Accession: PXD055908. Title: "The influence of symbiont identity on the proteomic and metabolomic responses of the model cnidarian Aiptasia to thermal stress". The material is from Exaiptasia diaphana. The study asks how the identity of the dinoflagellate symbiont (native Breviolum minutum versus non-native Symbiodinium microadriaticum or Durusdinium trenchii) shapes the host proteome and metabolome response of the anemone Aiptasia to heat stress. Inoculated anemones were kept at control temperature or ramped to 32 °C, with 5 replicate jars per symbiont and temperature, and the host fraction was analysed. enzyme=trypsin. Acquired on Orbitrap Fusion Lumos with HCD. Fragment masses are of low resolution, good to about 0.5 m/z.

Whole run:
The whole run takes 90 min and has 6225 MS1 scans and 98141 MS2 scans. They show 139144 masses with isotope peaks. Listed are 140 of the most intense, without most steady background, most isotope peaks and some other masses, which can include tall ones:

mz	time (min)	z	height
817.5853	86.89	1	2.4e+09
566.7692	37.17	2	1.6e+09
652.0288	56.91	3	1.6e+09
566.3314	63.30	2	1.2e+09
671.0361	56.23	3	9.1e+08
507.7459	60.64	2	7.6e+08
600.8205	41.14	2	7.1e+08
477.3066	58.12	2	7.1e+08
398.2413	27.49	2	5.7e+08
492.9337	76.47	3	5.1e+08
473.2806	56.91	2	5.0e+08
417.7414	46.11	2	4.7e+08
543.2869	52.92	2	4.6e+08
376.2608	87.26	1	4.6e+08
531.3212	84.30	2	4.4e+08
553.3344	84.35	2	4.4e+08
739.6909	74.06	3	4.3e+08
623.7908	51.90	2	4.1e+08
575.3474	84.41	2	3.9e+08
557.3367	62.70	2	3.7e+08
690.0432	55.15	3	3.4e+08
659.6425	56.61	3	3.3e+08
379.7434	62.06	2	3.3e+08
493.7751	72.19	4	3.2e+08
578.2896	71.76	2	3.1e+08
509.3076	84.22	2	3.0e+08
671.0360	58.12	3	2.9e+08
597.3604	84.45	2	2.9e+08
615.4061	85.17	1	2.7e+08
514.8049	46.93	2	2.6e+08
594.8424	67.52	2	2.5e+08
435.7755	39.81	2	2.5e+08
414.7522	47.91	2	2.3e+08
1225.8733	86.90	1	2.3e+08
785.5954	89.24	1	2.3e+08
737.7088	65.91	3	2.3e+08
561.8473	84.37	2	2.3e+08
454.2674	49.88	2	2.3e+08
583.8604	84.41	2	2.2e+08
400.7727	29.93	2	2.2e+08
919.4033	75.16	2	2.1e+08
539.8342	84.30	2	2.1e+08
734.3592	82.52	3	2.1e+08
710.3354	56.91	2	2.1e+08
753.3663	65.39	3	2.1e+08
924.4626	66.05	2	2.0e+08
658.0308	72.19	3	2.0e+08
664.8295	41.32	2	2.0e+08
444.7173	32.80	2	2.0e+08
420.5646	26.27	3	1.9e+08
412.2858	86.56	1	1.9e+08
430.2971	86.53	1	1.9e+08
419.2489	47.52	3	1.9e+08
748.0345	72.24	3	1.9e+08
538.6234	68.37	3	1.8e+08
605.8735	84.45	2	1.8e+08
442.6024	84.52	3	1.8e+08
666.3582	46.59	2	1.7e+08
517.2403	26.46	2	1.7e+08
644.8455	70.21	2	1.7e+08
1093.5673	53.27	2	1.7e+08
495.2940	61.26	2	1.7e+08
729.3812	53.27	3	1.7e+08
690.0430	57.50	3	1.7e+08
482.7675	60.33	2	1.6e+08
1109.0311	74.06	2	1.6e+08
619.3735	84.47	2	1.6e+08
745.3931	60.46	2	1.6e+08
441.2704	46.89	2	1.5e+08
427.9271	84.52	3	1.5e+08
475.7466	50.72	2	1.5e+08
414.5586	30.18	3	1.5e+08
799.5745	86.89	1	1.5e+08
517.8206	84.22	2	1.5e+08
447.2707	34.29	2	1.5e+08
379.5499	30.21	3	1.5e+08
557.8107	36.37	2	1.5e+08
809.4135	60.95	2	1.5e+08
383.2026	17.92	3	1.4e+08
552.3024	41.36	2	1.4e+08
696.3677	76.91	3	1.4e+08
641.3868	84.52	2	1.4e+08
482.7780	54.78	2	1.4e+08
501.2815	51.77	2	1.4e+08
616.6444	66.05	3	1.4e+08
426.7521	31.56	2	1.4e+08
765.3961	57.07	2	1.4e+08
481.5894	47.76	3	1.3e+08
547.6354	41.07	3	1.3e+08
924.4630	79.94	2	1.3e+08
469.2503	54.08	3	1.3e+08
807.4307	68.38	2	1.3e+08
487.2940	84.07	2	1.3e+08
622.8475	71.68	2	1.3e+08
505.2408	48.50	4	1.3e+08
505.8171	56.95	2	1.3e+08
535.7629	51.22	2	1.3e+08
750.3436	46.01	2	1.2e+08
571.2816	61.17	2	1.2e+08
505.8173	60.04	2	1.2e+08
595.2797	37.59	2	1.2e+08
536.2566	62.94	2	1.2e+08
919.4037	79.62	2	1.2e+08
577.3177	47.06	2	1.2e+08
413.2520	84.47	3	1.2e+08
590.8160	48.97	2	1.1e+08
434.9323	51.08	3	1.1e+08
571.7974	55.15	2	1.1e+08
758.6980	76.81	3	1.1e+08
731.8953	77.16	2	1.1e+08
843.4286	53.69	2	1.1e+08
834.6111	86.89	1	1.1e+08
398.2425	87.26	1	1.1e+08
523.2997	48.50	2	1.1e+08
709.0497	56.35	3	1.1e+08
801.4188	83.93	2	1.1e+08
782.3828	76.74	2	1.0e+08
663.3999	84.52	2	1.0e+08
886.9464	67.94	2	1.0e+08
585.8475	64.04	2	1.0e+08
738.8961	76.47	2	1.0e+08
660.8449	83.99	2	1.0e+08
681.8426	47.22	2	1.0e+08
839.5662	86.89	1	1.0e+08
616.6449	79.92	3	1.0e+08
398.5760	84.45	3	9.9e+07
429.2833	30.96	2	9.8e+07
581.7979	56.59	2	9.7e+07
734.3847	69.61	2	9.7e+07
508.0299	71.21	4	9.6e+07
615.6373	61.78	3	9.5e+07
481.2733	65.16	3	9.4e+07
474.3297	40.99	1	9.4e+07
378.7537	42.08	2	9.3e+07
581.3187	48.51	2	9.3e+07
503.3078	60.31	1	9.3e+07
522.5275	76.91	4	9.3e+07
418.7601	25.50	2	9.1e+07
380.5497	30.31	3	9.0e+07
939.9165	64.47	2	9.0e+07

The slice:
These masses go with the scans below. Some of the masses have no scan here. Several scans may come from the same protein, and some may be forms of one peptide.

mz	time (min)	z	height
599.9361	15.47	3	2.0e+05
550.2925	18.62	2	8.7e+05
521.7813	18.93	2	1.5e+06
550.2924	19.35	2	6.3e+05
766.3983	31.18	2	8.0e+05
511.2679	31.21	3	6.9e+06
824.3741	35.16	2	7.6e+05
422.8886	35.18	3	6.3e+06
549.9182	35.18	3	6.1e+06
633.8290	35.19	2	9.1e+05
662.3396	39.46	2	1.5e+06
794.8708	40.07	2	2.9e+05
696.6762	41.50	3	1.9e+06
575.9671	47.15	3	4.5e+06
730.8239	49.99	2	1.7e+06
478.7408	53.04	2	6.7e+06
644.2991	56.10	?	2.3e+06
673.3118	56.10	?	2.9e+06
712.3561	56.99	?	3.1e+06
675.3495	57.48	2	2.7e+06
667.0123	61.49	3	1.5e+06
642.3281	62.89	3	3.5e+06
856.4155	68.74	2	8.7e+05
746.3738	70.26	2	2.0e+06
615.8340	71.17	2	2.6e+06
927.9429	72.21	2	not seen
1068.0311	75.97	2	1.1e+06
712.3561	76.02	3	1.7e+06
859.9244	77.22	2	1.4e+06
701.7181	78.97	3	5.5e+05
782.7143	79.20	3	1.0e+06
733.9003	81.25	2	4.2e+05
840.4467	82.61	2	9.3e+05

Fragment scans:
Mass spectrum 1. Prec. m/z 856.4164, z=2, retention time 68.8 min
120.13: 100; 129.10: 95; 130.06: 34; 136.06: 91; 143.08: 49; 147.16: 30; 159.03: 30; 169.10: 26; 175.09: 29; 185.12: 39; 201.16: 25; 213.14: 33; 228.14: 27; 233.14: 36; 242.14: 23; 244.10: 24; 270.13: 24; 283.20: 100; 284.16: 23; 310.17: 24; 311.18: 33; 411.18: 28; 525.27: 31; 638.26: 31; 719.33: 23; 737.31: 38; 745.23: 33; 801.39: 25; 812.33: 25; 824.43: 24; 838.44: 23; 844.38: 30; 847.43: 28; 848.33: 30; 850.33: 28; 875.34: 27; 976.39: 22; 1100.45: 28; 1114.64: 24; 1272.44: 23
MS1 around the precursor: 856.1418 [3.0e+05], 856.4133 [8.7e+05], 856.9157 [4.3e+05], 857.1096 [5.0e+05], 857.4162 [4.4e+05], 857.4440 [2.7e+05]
What each peak is: 147.16 (y1+) | 310.17 (y2+) | 411.18 (y3+) | 525.27 (y4+) | 638.26 (y5+) | 737.31 (y6+) | 850.33 (y7+) | 1100.45 (y9+) | 1272.44 (y11+) | 311.18 (b2+) | 129.10 (y1-H2O+) | 719.33 (y6-H2O+) | 283.20 (a2+) | 847.43 (parent-H2O++) | 848.33 (parent-NH3++) | 136.06 (imm. Y)
Putative peptide: FYEGDSYIVLNTYK 99%
From: Gelsolin-like domain-containing protein (A0A913XRM5)

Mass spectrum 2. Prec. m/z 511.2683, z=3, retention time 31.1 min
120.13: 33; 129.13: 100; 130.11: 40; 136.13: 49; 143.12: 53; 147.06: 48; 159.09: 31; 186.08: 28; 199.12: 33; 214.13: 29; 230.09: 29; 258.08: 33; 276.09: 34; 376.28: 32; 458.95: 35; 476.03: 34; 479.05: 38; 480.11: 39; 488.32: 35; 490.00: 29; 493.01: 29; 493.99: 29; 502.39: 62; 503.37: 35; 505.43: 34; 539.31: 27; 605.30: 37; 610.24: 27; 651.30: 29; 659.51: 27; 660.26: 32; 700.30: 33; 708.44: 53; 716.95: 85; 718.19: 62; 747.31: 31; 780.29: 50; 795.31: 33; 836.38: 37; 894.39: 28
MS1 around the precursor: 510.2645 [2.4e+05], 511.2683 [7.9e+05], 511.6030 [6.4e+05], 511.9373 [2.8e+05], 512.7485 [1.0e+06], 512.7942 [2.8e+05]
What each peak is: 147.06 (y1+) | 376.28 (y3+) | 539.31 (y4+) | 610.24 (y5+) | 780.29 (y7+) | 660.26 (y12++) | 716.95 (y13++) | 214.13 (b2+) | 129.13 (y1-H2O+) | 186.08 (a2+) | 651.30 (y12-NH3++ or y12-H2O++) | 505.43 (parent-H2O+++) | 136.13 (imm. Y)
Putative peptide: VNNSSHLGLAYTQK 99%
From: Voltage-dependent anion-selective channel protein 2 (A0A913WQV4)

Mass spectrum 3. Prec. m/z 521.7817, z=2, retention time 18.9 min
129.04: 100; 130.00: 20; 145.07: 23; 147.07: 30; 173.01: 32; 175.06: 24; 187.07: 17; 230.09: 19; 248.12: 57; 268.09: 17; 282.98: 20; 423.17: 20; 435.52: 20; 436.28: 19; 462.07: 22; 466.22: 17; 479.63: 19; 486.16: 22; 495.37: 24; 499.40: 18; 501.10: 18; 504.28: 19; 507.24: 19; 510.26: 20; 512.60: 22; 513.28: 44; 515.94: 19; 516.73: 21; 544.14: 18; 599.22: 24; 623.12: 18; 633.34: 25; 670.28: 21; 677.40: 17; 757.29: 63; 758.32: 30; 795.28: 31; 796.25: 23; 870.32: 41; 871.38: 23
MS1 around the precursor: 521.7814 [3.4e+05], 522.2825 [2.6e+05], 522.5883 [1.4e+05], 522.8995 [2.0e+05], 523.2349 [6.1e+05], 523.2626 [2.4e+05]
What each peak is: 147.07 (y1+) | 248.12 (y2+) | 462.07 (y4+) | 599.22 (y5+) | 670.28 (y6+) | 757.29 (y7+) | 870.32 (y8+) | 486.16 (y9++) | 173.01 (b2+) | 795.28 (b8+) | 129.04 (y1-H2O+) | 230.09 (y2-H2O+) | 268.09 (b3-H2O+) | 145.07 (a2+) | 512.60 (parent-H2O++) | 758.32 (y7+ isotope) | 871.38 (y8+ isotope)
Putative peptide: ATLSAHVDTK 99%
From: Voltage-dependent anion-selective channel protein 2 (A0A913WQV4)

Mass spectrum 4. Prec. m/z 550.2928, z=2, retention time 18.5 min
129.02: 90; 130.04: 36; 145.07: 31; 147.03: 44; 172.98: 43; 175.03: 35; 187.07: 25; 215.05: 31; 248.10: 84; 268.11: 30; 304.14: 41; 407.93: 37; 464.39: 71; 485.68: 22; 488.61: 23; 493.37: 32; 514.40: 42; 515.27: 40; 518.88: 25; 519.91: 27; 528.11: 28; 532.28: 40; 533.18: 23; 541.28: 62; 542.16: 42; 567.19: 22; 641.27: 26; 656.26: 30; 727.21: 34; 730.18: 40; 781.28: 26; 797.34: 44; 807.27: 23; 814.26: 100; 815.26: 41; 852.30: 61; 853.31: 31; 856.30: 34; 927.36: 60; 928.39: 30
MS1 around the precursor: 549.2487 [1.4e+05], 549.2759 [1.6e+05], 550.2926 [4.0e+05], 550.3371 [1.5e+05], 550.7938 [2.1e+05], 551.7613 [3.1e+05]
What each peak is: 147.03 (y1+) | 248.10 (y2+) | 656.26 (y5+) | 727.21 (y6+) | 814.26 (y7+) | 927.36 (y8+) | 464.39 (y8++) | 172.98 (b2+) | 852.30 (b8+) | 129.02 (y1-H2O+) | 268.11 (b3-H2O+) | 145.07 (a2+) | 541.28 (parent-H2O++) | 815.26 (y7+ isotope) | 853.31 (b8+ isotope) | 928.39 (y8+ isotope)
Putative peptide: ATLSAHVD[Carbamidomethyl]TK 40%; ATLSAH[Carbamidomethyl]VDTK 35%; another sequence or form 25%
From: Voltage-dependent anion-selective channel protein 2 (A0A913WQV4), if the peptide is right

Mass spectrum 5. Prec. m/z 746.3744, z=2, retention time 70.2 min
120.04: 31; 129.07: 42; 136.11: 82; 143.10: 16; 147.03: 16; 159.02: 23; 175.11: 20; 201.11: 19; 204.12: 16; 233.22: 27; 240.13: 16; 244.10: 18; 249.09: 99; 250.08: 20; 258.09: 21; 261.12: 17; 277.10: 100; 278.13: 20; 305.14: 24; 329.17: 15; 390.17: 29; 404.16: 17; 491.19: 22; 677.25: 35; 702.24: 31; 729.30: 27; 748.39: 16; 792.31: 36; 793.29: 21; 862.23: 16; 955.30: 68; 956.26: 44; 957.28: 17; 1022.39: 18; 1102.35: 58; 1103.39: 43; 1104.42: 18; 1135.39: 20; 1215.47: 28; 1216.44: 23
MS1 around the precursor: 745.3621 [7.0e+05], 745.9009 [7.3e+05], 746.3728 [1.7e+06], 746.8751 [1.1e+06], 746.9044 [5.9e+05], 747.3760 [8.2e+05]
What each peak is: 147.03 (y1+) | 204.12 (y2+) | 305.14 (y3+) | 404.16 (y4+) | 491.19 (y5+) | 677.25 (y7+) | 792.31 (y8+) | 955.30 (y9+) | 1102.35 (y10+) | 1215.47 (y11+) | 277.10 (b2+) | 390.17 (b3+) | 129.07 (y1-H2O+) | 249.09 (a2+) | 120.04 (imm. F) | 136.11 (imm. Y) | 793.29 (y8+ isotope) | 956.26 (y9+ isotope) | 1103.39 (y10+ isotope) | 1216.44 (y11+ isotope)
Putative peptide: LYLFYDGESVTGK 99%
From: Uncharacterized protein (A0A913XAT4)

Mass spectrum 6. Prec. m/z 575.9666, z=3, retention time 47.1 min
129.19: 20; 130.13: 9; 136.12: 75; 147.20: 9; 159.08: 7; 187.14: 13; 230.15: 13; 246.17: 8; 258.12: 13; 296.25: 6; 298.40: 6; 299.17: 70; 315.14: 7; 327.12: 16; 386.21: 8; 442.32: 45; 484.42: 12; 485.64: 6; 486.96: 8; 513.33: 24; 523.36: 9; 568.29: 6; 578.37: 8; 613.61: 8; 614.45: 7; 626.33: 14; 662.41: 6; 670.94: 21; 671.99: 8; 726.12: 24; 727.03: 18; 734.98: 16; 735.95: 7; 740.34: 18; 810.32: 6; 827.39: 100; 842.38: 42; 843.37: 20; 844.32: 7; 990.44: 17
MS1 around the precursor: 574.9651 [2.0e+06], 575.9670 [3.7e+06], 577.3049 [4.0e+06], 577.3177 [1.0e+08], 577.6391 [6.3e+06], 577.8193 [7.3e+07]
What each peak is: 842.38 (y7+) | 578.37 (y10++) | 670.94 (y12++) | 734.98 (y13++) | 258.12 (b2+) | 386.21 (b3+) | 442.32 (y3-H2O+) | 726.12 (y13-H2O++) | 230.15 (a2+) | 159.08 (imm. W) | 843.37 (y7+ isotope)
Putative peptide: AWQNAGQKPGVEVWR 99%
From: Gelsolin-like domain-containing protein (A0A913XRM5)

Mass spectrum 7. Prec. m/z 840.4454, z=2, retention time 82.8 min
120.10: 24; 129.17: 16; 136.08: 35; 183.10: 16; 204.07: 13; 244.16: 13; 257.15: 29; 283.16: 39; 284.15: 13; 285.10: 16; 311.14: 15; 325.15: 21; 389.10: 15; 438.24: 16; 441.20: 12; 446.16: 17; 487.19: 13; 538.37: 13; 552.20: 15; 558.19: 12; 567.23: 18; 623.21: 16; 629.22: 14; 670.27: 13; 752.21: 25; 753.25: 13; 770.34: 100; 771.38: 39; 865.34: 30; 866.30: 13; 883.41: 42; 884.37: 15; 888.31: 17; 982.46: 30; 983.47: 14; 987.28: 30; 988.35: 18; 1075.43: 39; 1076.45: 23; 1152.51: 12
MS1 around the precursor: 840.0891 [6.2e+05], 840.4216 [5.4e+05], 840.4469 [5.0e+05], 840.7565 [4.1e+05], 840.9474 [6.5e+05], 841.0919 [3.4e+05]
What each peak is: 204.07 (y2+) | 446.16 (y4+) | 770.34 (y7+) | 883.41 (y8+) | 982.46 (y9+) | 1152.51 (y11+) | 311.14 (b2+) | 865.34 (y8-H2O+) | 567.23 (b5-H2O+) | 283.16 (a2+) | 670.27 (a6+) | 136.08 (imm. Y) | 771.38 (y7+ isotope) | 866.30 (y8-H2O+ isotope) | 884.37 (y8+ isotope) | 983.47 (y9+ isotope)
Putative peptide: FYGC[Carbamidomethyl]GLVIPQVLEGK 99%
From: Arsenite methyltransferase (A0A913X5N3)

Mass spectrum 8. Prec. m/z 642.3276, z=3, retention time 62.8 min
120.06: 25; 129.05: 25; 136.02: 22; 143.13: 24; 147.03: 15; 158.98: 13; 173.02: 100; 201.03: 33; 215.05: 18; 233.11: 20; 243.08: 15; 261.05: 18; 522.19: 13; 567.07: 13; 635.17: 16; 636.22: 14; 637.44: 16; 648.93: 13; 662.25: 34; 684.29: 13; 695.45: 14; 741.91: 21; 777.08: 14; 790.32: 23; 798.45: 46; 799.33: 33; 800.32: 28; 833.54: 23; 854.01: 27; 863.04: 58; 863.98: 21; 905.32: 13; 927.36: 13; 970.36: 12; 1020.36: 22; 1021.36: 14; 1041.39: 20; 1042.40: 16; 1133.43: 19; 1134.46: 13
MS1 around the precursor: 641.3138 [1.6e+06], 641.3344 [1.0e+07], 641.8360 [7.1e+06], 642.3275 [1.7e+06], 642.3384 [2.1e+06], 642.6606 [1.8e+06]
What each peak is: 662.25 (y5+) | 790.32 (y6+) | 1133.43 (y9+) | 567.07 (y9++) | 648.93 (y10++) | 684.29 (y11++) | 741.91 (y12++) | 798.45 (y13++) | 863.04 (y14++) | 201.03 (b2+) | 854.01 (y14-H2O++) | 173.02 (a2+) | 905.32 (b8+ or y7+) | 1020.36 (y8+ or b9+) | 136.02 (imm. Y) | 1134.46 (y9+ isotope)
Putative peptide: TVELDAYLDDKPVQYR 99%
From: Gelsolin-like domain-containing protein (A0A913XRM5)

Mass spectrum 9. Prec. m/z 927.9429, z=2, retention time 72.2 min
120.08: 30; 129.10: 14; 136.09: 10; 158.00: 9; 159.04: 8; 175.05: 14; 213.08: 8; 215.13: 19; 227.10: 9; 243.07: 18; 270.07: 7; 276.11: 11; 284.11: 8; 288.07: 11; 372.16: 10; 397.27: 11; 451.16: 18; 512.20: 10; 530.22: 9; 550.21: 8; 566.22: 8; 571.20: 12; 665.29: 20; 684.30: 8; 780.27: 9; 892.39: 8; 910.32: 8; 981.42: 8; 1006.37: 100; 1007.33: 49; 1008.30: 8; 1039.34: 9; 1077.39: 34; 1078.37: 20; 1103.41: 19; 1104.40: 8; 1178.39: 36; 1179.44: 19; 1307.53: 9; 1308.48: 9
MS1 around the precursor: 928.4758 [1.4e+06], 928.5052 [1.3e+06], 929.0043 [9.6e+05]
What each peak is: 175.05 (y1+) | 451.16 (y3+) | 566.22 (y4+) | 665.29 (y5+) | 780.27 (y6+) | 1006.37 (y8+) | 1077.39 (y9+) | 1178.39 (y10+) | 1307.53 (y11+) | 243.07 (b2+) | 158.00 (y1-NH3+) | 892.39 (y7-NH3+) | 372.16 (b3-H2O+) | 215.13 (a2+) | 530.22 (b5-H2O+ or y9-H2O++) | 120.08 (imm. F) | 136.09 (imm. Y) | 1007.33 (y8+ isotope) | 1078.37 (y9+ isotope) | 1179.44 (y10+ isotope) | 1308.48 (y11+ isotope)
Putative peptide: ELFGTETAPEDVDLYR 99%
From: Gelsolin-like domain-containing protein (A0A913XRM5)

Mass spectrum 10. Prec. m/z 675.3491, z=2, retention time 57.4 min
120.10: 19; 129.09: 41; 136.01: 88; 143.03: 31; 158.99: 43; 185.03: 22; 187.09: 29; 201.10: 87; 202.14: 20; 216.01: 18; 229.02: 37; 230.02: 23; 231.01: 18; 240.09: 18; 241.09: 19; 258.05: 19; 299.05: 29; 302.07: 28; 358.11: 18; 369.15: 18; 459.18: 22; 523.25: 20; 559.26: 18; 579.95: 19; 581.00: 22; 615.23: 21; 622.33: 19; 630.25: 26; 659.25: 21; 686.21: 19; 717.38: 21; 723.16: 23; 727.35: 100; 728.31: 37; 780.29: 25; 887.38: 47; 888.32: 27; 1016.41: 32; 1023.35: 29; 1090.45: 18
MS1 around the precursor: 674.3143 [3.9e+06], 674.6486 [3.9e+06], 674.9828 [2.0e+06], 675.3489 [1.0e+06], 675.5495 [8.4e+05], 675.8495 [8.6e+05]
What each peak is: 559.26 (y5+) | 630.25 (y6+) | 727.35 (y7+) | 887.38 (y8+) | 1016.41 (y9+) | 143.03 (a2+) | 136.01 (imm. Y) | 728.31 (y7+ isotope) | 888.32 (y8+ isotope)
Putative peptide: GIYEC[Carbamidomethyl]PAGTILR 90%
From: Argininosuccinate synthase (A0A913XN09)

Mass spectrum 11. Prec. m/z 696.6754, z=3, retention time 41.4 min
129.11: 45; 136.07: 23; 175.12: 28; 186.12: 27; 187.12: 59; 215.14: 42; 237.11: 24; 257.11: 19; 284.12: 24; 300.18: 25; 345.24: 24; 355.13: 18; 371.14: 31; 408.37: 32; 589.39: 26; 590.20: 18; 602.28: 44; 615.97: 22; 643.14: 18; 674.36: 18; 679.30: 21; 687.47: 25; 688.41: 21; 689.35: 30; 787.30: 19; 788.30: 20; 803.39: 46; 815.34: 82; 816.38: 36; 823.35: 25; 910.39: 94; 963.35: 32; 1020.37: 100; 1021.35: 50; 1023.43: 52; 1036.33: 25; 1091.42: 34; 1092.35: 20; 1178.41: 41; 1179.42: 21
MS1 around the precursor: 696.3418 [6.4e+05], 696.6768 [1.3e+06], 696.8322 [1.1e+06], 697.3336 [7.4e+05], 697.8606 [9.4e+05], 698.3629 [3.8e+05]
What each peak is: none
Putative peptide: no confident match

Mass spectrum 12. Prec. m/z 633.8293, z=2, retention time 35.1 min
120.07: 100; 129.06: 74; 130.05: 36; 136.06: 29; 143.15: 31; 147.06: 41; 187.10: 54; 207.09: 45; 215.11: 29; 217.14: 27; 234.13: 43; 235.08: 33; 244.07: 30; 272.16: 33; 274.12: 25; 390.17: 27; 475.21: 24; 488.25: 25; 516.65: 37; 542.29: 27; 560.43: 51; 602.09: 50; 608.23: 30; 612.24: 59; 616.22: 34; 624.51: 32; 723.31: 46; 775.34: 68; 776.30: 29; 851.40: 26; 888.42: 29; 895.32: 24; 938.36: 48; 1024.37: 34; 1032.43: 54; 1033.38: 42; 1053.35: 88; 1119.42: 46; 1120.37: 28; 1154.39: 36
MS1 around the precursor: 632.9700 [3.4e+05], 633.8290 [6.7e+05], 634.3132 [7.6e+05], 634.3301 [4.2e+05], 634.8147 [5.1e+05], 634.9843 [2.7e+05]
What each peak is: 147.06 (y1+) | 234.13 (y2+) | 475.21 (y4+) | 612.24 (y5+) | 775.34 (y6+) | 888.42 (y7+) | 488.25 (y8++) | 1032.43 (y9+) | 516.65 (y9++) | 1119.42 (y10+) | 560.43 (y10++) | 129.06 (y1-H2O+) | 274.12 (b3-H2O+) | 207.09 (a2+) | 217.14 (b2-H2O+ or y2-NH3+) | 624.51 (parent-H2O++) | 136.06 (imm. Y) | 776.30 (y6+ isotope)
Putative peptide: FSGSIYHQISK 99%
From: Voltage-dependent anion-selective channel protein 2 (A0A913WQV4)

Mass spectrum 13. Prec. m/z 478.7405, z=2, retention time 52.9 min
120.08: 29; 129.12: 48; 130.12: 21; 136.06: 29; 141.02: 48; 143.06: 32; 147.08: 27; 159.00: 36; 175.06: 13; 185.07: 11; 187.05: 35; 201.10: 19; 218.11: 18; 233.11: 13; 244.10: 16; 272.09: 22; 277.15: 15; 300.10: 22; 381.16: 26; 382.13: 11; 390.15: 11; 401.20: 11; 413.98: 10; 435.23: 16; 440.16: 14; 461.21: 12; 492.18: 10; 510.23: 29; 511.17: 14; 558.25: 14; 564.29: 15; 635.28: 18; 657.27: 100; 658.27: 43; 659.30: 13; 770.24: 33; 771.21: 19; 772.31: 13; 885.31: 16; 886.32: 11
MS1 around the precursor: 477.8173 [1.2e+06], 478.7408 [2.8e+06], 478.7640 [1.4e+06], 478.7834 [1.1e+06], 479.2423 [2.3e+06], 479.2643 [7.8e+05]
What each peak is: 147.08 (y1+) | 218.11 (y2+) | 381.16 (y3+) | 510.23 (y4+) | 657.27 (y5+) | 770.24 (y6+) | 885.31 (y7+) | 187.05 (b2+) | 300.10 (b3+) | 129.12 (y1-H2O+) | 201.10 (y2-NH3+) | 492.18 (y4-H2O+) | 558.25 (b5-H2O+) | 159.00 (a2+) | 272.09 (a3+) | 120.08 (imm. F) | 136.06 (imm. Y) | 511.17 (y4+ isotope) | 658.27 (y5+ isotope) | 771.21 (y6+ isotope) | 886.32 (y7+ isotope)
Putative peptide: ADLFEYAK 99%
From: Argininosuccinate synthase (A0A913XN09)

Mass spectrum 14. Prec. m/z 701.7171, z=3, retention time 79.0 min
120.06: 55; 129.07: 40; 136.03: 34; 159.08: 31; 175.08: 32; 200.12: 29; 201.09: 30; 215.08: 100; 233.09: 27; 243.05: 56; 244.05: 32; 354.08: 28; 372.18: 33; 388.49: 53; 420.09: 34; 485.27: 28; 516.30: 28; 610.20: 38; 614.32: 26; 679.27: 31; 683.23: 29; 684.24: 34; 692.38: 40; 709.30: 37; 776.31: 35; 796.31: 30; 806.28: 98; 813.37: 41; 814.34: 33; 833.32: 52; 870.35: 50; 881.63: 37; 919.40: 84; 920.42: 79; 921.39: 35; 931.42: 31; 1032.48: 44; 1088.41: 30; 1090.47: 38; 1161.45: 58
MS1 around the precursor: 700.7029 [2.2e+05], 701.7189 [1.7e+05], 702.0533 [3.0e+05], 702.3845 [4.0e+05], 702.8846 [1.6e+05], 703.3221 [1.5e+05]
What each peak is: 175.08 (y1+) | 516.30 (y4+) | 679.27 (y5+) | 776.31 (y6+) | 833.32 (y7+) | 920.42 (y8+) | 1090.47 (y10+) | 881.63 (y16++) | 931.42 (y17++) | 243.05 (b2+) | 215.08 (a2+) | 136.03 (imm. Y) | 921.39 (y8+ isotope)
Putative peptide: ELVDISKEVGLSGPYLVER 99%
From: Arsenite methyltransferase (A0A913X5N3)

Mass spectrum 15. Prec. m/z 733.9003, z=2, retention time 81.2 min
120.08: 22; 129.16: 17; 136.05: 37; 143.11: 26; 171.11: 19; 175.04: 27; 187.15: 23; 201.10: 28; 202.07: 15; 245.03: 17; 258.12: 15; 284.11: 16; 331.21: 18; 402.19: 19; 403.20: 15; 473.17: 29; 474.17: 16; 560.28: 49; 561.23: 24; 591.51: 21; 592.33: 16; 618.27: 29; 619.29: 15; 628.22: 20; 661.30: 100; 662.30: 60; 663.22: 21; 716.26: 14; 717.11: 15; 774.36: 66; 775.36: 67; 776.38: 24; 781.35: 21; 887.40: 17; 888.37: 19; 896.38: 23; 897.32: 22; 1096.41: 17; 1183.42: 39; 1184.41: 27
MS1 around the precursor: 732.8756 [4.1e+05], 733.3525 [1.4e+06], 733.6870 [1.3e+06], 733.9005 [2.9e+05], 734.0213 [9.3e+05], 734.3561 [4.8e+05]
What each peak is: 618.27 (y5+) | 781.35 (y6+) | 896.38 (y7+) | 1096.41 (y9+) | 1183.42 (y10+) | 171.11 (b2+) | 284.11 (b3+) | 129.16 (y1-H2O+) | 143.11 (a2+) | 120.08 (imm. F) | 136.05 (imm. Y) | 619.29 (y5+ isotope) | 1184.41 (y10+ isotope)
Putative peptide: GIISSIDYPNFLK 99%
From: HMG box domain-containing protein (A0A913X4K5)

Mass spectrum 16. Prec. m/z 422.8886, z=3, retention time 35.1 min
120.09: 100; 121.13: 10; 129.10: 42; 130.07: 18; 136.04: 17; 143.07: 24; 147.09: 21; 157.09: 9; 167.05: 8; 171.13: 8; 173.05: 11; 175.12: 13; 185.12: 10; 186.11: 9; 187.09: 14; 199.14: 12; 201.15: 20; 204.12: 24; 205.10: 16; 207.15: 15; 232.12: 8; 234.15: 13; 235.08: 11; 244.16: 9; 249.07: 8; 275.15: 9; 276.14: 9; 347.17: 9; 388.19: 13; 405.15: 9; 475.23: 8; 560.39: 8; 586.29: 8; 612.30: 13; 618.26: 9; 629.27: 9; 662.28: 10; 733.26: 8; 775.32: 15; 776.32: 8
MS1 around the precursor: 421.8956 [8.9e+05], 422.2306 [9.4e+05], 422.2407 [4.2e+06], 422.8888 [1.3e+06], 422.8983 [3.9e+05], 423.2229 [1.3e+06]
The same neutral mass as scan 12, at another charge and at about the same time. Recurring here: that scan's y1+, y2+, y4+, y5+, y6+ and y10++.
What each peak is: 147.09 (y1+) | 234.15 (y2+) | 347.17 (y3+) | 475.23 (y4+) | 612.30 (y5+) | 775.32 (y6+) | 560.39 (y10++) | 129.10 (y1-H2O+) | 207.15 (a2+) | 120.09 (imm. F) | 136.04 (imm. Y) | 776.32 (y6+ isotope)
Putative peptide: FSGSIYHQISK 99%
From: Voltage-dependent anion-selective channel protein 2 (A0A913WQV4)

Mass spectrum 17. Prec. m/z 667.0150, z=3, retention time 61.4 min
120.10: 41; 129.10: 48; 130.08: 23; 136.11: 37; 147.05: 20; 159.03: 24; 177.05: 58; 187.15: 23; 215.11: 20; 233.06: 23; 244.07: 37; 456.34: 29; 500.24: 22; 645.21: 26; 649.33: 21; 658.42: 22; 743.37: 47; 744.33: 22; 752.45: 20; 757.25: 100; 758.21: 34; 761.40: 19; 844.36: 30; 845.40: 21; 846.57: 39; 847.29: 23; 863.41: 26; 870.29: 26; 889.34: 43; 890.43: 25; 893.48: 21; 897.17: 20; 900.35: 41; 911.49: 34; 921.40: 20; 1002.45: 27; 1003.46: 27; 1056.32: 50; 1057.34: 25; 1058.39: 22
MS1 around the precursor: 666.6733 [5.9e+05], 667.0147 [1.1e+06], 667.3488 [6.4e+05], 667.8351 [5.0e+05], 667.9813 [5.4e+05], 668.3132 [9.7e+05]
What each peak is: none
Putative peptide: unidentified

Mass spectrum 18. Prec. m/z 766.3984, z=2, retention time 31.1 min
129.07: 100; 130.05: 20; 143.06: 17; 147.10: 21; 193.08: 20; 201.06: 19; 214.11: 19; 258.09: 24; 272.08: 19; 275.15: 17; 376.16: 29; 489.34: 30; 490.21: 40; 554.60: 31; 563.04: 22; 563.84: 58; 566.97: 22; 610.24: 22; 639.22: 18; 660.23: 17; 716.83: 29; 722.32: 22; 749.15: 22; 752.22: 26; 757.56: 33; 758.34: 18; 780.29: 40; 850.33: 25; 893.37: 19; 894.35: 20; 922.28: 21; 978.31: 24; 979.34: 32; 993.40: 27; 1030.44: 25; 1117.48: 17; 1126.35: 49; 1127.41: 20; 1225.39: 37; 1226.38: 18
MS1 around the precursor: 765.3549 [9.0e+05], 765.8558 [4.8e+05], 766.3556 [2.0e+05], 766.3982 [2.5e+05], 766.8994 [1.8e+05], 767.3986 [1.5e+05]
The same neutral mass as scan 2, at another charge and at about the same time. Recurring here: that scan's b2+, y1+, y3+, y5+, y7+, y12++ and y13++.
What each peak is: 147.10 (y1+) | 275.15 (y2+) | 376.16 (y3+) | 610.24 (y5+) | 780.29 (y7+) | 893.37 (y8+) | 1030.44 (y9+) | 1117.48 (y10+) | 660.23 (y12++) | 716.83 (y13++) | 214.11 (b2+) | 639.22 (b6+) | 752.22 (b7+) | 922.28 (b9+) | 993.40 (b10+) | 129.07 (y1-H2O+) | 258.09 (y2-NH3+) | 894.35 (a9+) | 757.56 (parent-H2O++)
Putative peptide: VNNSSHLGLAYTQK 99%
From: Voltage-dependent anion-selective channel protein 2 (A0A913WQV4)

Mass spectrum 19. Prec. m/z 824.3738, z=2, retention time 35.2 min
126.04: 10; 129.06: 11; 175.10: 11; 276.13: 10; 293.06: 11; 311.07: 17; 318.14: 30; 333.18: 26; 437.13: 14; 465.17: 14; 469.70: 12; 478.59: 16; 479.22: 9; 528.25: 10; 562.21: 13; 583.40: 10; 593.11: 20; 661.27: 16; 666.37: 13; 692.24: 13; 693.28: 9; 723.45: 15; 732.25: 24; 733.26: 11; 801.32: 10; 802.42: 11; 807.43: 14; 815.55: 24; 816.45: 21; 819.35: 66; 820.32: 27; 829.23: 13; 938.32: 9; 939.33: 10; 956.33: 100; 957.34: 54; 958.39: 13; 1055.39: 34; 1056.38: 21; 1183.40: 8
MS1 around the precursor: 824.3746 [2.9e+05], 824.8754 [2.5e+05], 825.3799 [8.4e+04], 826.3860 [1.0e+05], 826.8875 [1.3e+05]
What each peak is: 333.18 (y3+) | 562.21 (y5+) | 661.27 (y6+) | 732.25 (y7+) | 819.35 (y8+) | 956.33 (y9+) | 478.59 (y9++) | 1055.39 (y10+) | 528.25 (y10++) | 723.45 (y13++) | 318.14 (b3+) | 465.17 (b4+) | 593.11 (b5+) | 692.24 (b6+) | 829.23 (b7+) | 938.32 (y9-H2O+) | 939.33 (y9-NH3+) | 583.40 (y11-H2O++) | 437.13 (a4+) | 175.10 (y1+ or a2+) | 801.32 (y8-H2O+ or a7+) | 1183.40 (y11+ or b11-NH3+) | 815.55 (parent-H2O++) | 733.26 (y7+ isotope) | 820.32 (y8+ isotope) | 957.34 (y9+ isotope) | 1056.38 (y10+ isotope)
Putative peptide: SDDFQVHSAVNDASR 99%
From: Voltage-dependent anion-selective channel protein 2 (A0A913WQV4)

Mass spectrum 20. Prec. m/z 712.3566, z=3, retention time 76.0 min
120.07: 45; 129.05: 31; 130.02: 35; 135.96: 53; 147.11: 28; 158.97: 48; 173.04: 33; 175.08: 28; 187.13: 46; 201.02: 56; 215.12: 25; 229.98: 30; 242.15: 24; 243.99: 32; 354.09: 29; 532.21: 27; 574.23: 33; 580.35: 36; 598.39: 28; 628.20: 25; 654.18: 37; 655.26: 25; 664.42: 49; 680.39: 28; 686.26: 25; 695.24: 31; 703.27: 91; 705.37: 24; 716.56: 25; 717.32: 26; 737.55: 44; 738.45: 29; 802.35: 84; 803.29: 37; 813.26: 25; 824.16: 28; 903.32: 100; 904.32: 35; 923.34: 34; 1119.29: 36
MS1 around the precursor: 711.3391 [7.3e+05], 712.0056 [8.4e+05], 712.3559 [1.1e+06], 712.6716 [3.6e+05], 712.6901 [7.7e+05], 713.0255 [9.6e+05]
What each peak is: 147.11 (y1+) | 229.98 (y4++) | 574.23 (y5+) | 703.27 (y6+) | 802.35 (y7+) | 903.32 (y8+) | 1119.29 (b10+) | 716.56 (b13++) | 129.05 (y1-H2O+) | 130.02 (y1-NH3+) | 686.26 (y6-NH3+) | 813.26 (b7-NH3+) | 158.97 (imm. W) | 803.29 (y7+ isotope) | 904.32 (y8+ isotope)
Putative peptide: WTTDNVLSSDITVEDQIAK 90%
From: Voltage-dependent anion-selective channel protein 2 (A0A913WQV4)

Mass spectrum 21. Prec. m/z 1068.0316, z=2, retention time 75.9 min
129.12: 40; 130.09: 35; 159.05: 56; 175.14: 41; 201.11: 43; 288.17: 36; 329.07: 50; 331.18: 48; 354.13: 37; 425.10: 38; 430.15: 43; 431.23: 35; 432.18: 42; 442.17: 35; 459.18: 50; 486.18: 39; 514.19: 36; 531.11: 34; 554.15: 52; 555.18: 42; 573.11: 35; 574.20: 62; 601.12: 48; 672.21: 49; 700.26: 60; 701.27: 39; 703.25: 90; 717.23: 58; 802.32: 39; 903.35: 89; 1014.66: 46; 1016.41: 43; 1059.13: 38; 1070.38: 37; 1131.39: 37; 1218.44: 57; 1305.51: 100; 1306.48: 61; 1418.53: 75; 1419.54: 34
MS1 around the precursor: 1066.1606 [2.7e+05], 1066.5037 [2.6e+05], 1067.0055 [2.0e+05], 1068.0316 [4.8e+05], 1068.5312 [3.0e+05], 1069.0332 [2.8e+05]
The same neutral mass as scan 20, at another charge and at about the same time. Recurring here: scan 20's y5+, y6+, y7+ and y8+.
What each peak is: 331.18 (y3+) | 459.18 (y4+) | 574.20 (y5+) | 703.25 (y6+) | 802.32 (y7+) | 903.35 (y8+) | 1016.41 (y9+) | 1131.39 (y10+) | 1218.44 (y11+) | 1305.51 (y12+) | 1418.53 (y13+) | 288.17 (b2+) | 717.23 (b6+) | 486.18 (b4-H2O+) | 601.12 (b5-NH3+) | 1059.13 (parent-H2O++) | 1306.48 (y12+ isotope) | 1419.54 (y13+ isotope)
Putative peptide: WTTDNVLSSDITVEDQIAK 99%
From: Voltage-dependent anion-selective channel protein 2 (A0A913WQV4)

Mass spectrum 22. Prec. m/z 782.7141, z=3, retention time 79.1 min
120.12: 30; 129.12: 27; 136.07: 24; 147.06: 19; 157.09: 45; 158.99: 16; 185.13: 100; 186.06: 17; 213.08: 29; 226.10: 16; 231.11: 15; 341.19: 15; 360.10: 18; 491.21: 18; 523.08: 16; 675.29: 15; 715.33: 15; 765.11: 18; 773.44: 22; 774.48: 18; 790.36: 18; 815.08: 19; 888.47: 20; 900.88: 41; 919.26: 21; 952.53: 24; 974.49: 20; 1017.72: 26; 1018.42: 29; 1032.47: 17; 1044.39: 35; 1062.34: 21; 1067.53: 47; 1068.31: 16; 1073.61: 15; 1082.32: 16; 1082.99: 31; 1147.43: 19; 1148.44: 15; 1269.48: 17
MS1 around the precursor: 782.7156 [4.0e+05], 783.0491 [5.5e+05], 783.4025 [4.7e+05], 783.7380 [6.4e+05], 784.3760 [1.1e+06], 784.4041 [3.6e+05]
What each peak is: 147.06 (y1+) | 491.21 (y4+) | 675.29 (y6+) | 790.36 (y7+) | 1032.47 (y9+) | 1147.43 (y10+) | 952.53 (y16++) | 1067.53 (y18++) | 213.08 (b2+) | 360.10 (b6++) | 129.12 (y1-H2O+) | 773.44 (y7-NH3+) | 185.13 (a2+) | 120.12 (imm. F) | 136.07 (imm. Y) | 1148.44 (y10+ isotope)
Putative peptide: VITEEFTSYEDIEDALSKEK 90%
From: Gelsolin-like domain-containing protein (A0A913XRM5)

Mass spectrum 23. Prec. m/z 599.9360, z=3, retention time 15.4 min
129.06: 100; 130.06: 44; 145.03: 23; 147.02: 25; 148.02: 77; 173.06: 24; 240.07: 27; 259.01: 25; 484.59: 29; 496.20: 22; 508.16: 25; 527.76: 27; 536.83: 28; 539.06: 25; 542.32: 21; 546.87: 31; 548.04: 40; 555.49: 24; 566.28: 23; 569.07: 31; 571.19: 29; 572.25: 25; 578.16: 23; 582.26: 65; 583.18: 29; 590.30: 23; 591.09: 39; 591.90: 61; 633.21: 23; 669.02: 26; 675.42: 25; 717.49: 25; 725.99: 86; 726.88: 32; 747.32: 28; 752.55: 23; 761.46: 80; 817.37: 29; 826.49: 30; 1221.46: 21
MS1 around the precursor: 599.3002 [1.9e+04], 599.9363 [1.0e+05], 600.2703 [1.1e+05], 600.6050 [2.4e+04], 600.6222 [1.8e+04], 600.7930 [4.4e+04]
What each peak is: 148.02 (y1+) | 173.06 (b2+) | 633.21 (b11++) | 669.02 (b12++) | 725.99 (b13++) | 484.59 (b13+++) | 761.46 (b14++) | 259.01 (y2-H2O+) | 752.55 (b14-H2O++) | 145.03 (a2+)
Putative peptide: ATEKPQEETNHANAEE 99%
From: Uncharacterized protein (A0A913XAT4)

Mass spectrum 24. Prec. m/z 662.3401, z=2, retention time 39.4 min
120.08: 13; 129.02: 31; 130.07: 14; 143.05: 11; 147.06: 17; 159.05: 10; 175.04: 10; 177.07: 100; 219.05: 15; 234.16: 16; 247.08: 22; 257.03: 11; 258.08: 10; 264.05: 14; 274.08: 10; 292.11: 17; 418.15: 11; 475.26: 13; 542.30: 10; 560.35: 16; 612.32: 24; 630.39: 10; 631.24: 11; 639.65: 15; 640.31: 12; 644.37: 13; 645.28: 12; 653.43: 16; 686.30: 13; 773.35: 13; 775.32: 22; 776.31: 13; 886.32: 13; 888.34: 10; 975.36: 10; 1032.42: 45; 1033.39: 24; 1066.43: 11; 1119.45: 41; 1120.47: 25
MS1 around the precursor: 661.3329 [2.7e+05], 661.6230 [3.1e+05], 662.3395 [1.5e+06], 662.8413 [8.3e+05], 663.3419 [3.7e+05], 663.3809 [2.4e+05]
Relative to scan 12, this peptide measures about 57.02 Da heavier. Shared peaks include that scan's y2+, y4+, y5+, y6+, y7+, y9+, y10+ and y10++.
What each peak is: 147.06 (y1+) | 234.16 (y2+) | 475.26 (y4+) | 612.32 (y5+) | 775.32 (y6+) | 888.34 (y7+) | 975.36 (y8+) | 1032.42 (y9+) | 1119.45 (y10+) | 560.35 (y10++) | 292.11 (b2+) | 129.02 (y1-H2O+) | 274.08 (b2-H2O+) | 418.15 (b4-H2O+) | 177.07 (a1+) | 264.05 (a2+) | 653.43 (parent-H2O++) | 120.08 (imm. F) | 776.31 (y6+ isotope) | 1033.39 (y9+ isotope) | 1120.47 (y10+ isotope)
Putative peptide: [Carbamidomethyl]-FSGSIYHQISK 80%; another sequence or form 20%
From: Voltage-dependent anion-selective channel protein 2 (A0A913WQV4), if the peptide is right

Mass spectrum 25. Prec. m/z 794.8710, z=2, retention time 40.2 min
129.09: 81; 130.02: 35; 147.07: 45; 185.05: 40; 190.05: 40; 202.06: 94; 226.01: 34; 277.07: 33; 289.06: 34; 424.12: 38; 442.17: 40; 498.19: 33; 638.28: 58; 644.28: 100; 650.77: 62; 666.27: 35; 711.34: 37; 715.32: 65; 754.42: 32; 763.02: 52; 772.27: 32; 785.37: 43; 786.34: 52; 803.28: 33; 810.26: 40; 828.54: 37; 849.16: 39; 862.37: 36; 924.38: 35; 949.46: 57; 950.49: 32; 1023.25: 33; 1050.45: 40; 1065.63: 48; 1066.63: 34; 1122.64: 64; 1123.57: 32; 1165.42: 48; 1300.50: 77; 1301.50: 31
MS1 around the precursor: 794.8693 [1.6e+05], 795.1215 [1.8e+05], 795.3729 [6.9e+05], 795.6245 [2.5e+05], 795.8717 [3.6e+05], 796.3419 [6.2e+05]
What each peak is: 147.07 (y1+) | 644.28 (y6+) | 715.32 (y7+) | 862.37 (y8+) | 949.46 (y9+) | 1050.45 (y10+) | 1165.42 (y11+) | 277.07 (b2+) | 424.12 (b3+) | 950.49 (y9+ isotope)
Putative peptide: M[Oxidation]EFDTSFAPNTGKK 99%
From: Voltage-dependent anion-selective channel protein 2 (A0A913WQV4)

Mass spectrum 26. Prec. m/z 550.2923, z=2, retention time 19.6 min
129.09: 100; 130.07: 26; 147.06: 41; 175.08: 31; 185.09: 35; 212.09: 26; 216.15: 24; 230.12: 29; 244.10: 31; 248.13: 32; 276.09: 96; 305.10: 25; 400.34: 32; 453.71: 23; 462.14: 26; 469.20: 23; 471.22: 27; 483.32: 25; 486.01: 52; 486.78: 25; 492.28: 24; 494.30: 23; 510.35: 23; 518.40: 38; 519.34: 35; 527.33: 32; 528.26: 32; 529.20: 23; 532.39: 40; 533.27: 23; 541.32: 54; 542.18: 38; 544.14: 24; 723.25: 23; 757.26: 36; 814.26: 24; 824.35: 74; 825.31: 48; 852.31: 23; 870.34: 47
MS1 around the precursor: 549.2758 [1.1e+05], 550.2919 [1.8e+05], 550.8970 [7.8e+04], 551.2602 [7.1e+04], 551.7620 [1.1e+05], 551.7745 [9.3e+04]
Compared with scan 3, the neutral mass is about 57.02 Da heavier. Shared peaks include scan 3's y1+, y2+, y4+, y7+ and y8+. Shifted by that mass: that scan's b2+ to 230.12, b8+ to 852.31.
What each peak is: 147.06 (y1+) | 248.13 (y2+) | 462.14 (y4+) | 757.26 (y7+) | 870.34 (y8+) | 129.09 (b1+) | 230.12 (b2+) | 852.31 (b8+) | 212.09 (b2-H2O+) | 483.32 (b5-H2O+) | 541.32 (parent-H2O++)
Putative peptide: [Carbamidomethyl]-ATLSAHVDTK 75%; QTSIHKEEK 10%; another sequence or form 15%
From: Voltage-dependent anion-selective channel protein 2 (A0A913WQV4), if the peptide is right

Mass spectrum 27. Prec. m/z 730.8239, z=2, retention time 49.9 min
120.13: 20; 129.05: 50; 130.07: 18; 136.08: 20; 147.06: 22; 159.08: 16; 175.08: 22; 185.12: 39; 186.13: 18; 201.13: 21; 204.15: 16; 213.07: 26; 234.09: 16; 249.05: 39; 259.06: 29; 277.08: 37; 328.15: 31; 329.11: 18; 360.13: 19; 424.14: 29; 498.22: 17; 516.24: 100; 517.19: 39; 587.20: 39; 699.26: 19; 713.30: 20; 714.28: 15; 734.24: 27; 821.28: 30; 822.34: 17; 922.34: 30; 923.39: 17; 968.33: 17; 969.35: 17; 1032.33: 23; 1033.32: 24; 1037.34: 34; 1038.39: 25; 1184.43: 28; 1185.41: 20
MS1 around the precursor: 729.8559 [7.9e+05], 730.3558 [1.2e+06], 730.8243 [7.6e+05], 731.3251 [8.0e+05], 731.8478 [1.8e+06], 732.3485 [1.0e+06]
Against scan 25, the neutral mass is about 128.09 Da lighter. The peaks in common include scan 25's b2+, b3+ and y1+. Moved by the same mass: that scan's y6+ to 516.24 (y5+ here), y7+ to 587.20 (y6+ here), y8+ to 734.24 (y7+ here), y9+ to 821.28 (y8+ here), y10+ to 922.34 (y9+ here).
What each peak is: 147.06 (y1+) | 204.15 (y2+) | 516.24 (y5+) | 587.20 (y6+) | 734.24 (y7+) | 821.28 (y8+) | 922.34 (y9+) | 1037.34 (y10+) | 1184.43 (y11+) | 277.08 (b2+) | 424.14 (b3+) | 129.05 (y1-H2O+) | 498.22 (y5-H2O+) | 259.06 (b2-H2O+) | 249.05 (a2+) | 517.19 (y5+ isotope) | 822.34 (y8+ isotope) | 923.39 (y9+ isotope) | 1038.39 (y10+ isotope) | 1185.41 (y11+ isotope)
Putative peptide: M[Oxidation]EFDTSFAPNTGK 99%
From: Voltage-dependent anion-selective channel protein 2 (A0A913WQV4)

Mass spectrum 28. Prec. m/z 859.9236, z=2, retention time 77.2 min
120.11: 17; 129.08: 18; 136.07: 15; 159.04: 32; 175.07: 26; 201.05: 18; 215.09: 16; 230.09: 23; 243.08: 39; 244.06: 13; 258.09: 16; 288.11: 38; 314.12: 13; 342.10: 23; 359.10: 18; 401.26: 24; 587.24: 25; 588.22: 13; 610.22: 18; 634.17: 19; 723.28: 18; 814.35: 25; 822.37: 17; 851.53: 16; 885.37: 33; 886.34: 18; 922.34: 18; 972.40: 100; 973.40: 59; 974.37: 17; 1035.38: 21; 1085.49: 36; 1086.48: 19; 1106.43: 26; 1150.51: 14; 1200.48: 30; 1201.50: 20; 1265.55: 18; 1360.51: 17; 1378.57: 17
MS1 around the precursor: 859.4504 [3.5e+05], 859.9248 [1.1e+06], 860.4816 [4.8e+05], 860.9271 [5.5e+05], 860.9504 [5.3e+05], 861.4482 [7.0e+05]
What each peak is: 175.07 (y1+) | 288.11 (y2+) | 401.26 (y3+) | 587.24 (y5+) | 814.35 (y7+) | 885.37 (y8+) | 972.40 (y9+) | 1085.49 (y10+) | 1200.48 (y11+) | 1360.51 (y12+) | 159.04 (b2+) | 359.10 (b4+) | 634.17 (b6+) | 886.34 (y8+ isotope) | 973.40 (y9+ isotope) | 1086.48 (y10+ isotope) | 1201.50 (y11+ isotope)
Putative peptide: TGEAC[Carbamidomethyl]DISANIADIIR 99%
From: Arsenite methyltransferase (A0A913X5N3)

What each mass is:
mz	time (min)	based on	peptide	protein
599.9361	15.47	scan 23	ATEKPQEETNHANAEE	Uncharacterized protein (A0A913XAT4)
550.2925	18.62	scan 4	ATLSAHVD[Carbamidomethyl]TK (only a guess)	Voltage-dependent anion-selective channel protein 2 (A0A913WQV4), if the peptide is right
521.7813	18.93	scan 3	ATLSAHVDTK	Voltage-dependent anion-selective channel protein 2 (A0A913WQV4)
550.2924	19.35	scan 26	[Carbamidomethyl]-ATLSAHVDTK (uncertain)	Voltage-dependent anion-selective channel protein 2 (A0A913WQV4), if the peptide is right
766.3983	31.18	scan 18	VNNSSHLGLAYTQK	Voltage-dependent anion-selective channel protein 2 (A0A913WQV4)
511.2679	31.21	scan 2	VNNSSHLGLAYTQK	Voltage-dependent anion-selective channel protein 2 (A0A913WQV4)
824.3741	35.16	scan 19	SDDFQVHSAVNDASR	Voltage-dependent anion-selective channel protein 2 (A0A913WQV4)
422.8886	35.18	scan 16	FSGSIYHQISK	Voltage-dependent anion-selective channel protein 2 (A0A913WQV4)
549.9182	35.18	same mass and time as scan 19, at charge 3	SDDFQVHSAVNDASR	Voltage-dependent anion-selective channel protein 2 (A0A913WQV4)
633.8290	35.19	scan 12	FSGSIYHQISK	Voltage-dependent anion-selective channel protein 2 (A0A913WQV4)
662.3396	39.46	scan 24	[Carbamidomethyl]-FSGSIYHQISK (uncertain)	Voltage-dependent anion-selective channel protein 2 (A0A913WQV4), if the peptide is right
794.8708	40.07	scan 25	M[Oxidation]EFDTSFAPNTGKK	Voltage-dependent anion-selective channel protein 2 (A0A913WQV4)
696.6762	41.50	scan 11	unknown	-
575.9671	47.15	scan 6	AWQNAGQKPGVEVWR	Gelsolin-like domain-containing protein (A0A913XRM5)
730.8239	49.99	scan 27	M[Oxidation]EFDTSFAPNTGK	Voltage-dependent anion-selective channel protein 2 (A0A913WQV4)
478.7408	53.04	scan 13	ADLFEYAK	Argininosuccinate synthase (A0A913XN09)
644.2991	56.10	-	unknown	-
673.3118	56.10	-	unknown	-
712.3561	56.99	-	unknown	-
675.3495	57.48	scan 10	GIYEC[Carbamidomethyl]PAGTILR	Argininosuccinate synthase (A0A913XN09)
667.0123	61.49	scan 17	unknown	-
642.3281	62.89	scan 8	TVELDAYLDDKPVQYR	Gelsolin-like domain-containing protein (A0A913XRM5)
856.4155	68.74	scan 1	FYEGDSYIVLNTYK	Gelsolin-like domain-containing protein (A0A913XRM5)
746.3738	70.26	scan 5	LYLFYDGESVTGK	Uncharacterized protein (A0A913XAT4)
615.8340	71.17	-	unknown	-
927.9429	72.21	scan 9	ELFGTETAPEDVDLYR	Gelsolin-like domain-containing protein (A0A913XRM5)
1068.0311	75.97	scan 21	WTTDNVLSSDITVEDQIAK	Voltage-dependent anion-selective channel protein 2 (A0A913WQV4)
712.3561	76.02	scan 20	WTTDNVLSSDITVEDQIAK	Voltage-dependent anion-selective channel protein 2 (A0A913WQV4)
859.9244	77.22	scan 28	TGEAC[Carbamidomethyl]DISANIADIIR	Arsenite methyltransferase (A0A913X5N3)
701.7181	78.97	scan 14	ELVDISKEVGLSGPYLVER	Arsenite methyltransferase (A0A913X5N3)
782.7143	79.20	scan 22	VITEEFTSYEDIEDALSKEK	Gelsolin-like domain-containing protein (A0A913XRM5)
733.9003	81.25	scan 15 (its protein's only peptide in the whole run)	GIISSIDYPNFLK	HMG box domain-containing protein (A0A913X4K5) (rests on one peptide)
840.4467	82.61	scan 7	FYGC[Carbamidomethyl]GLVIPQVLEGK	Arsenite methyltransferase (A0A913X5N3)

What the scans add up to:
- Scans 1, 6, 8, 9 and 22: 5 peptides of Gelsolin-like domain-containing protein (A0A913XRM5). These scans cover residues 51-65, 82-95, 126-141, 255-274 and 277-292 of its 403 residues.
- Scans 2, 3, 12, 16, 18, 19, 20, 21, 25 and 27: 7 peptides of Voltage-dependent anion-selective channel protein 2 (A0A913WQV4). These scans cover residues 76-94, 98-111, 176-201, 238-251 and 258-267 of its 284 residues. Scans 4, 24 and 26 may belong here too.
- Scans 5 and 23: 2 peptides of Uncharacterized protein (A0A913XAT4). These scans cover residues 37-49 and 316-331 of its 331 residues.
- Scans 7, 14 and 28: 3 peptides of Arsenite methyltransferase (A0A913X5N3). These scans cover residues 71-85, 228-246 and 311-326 of its 386 residues.
- Scans 10 and 13: 2 peptides of Argininosuccinate synthase (A0A913XN09). These scans cover residues 157-164 and 279-290 of its 410 residues.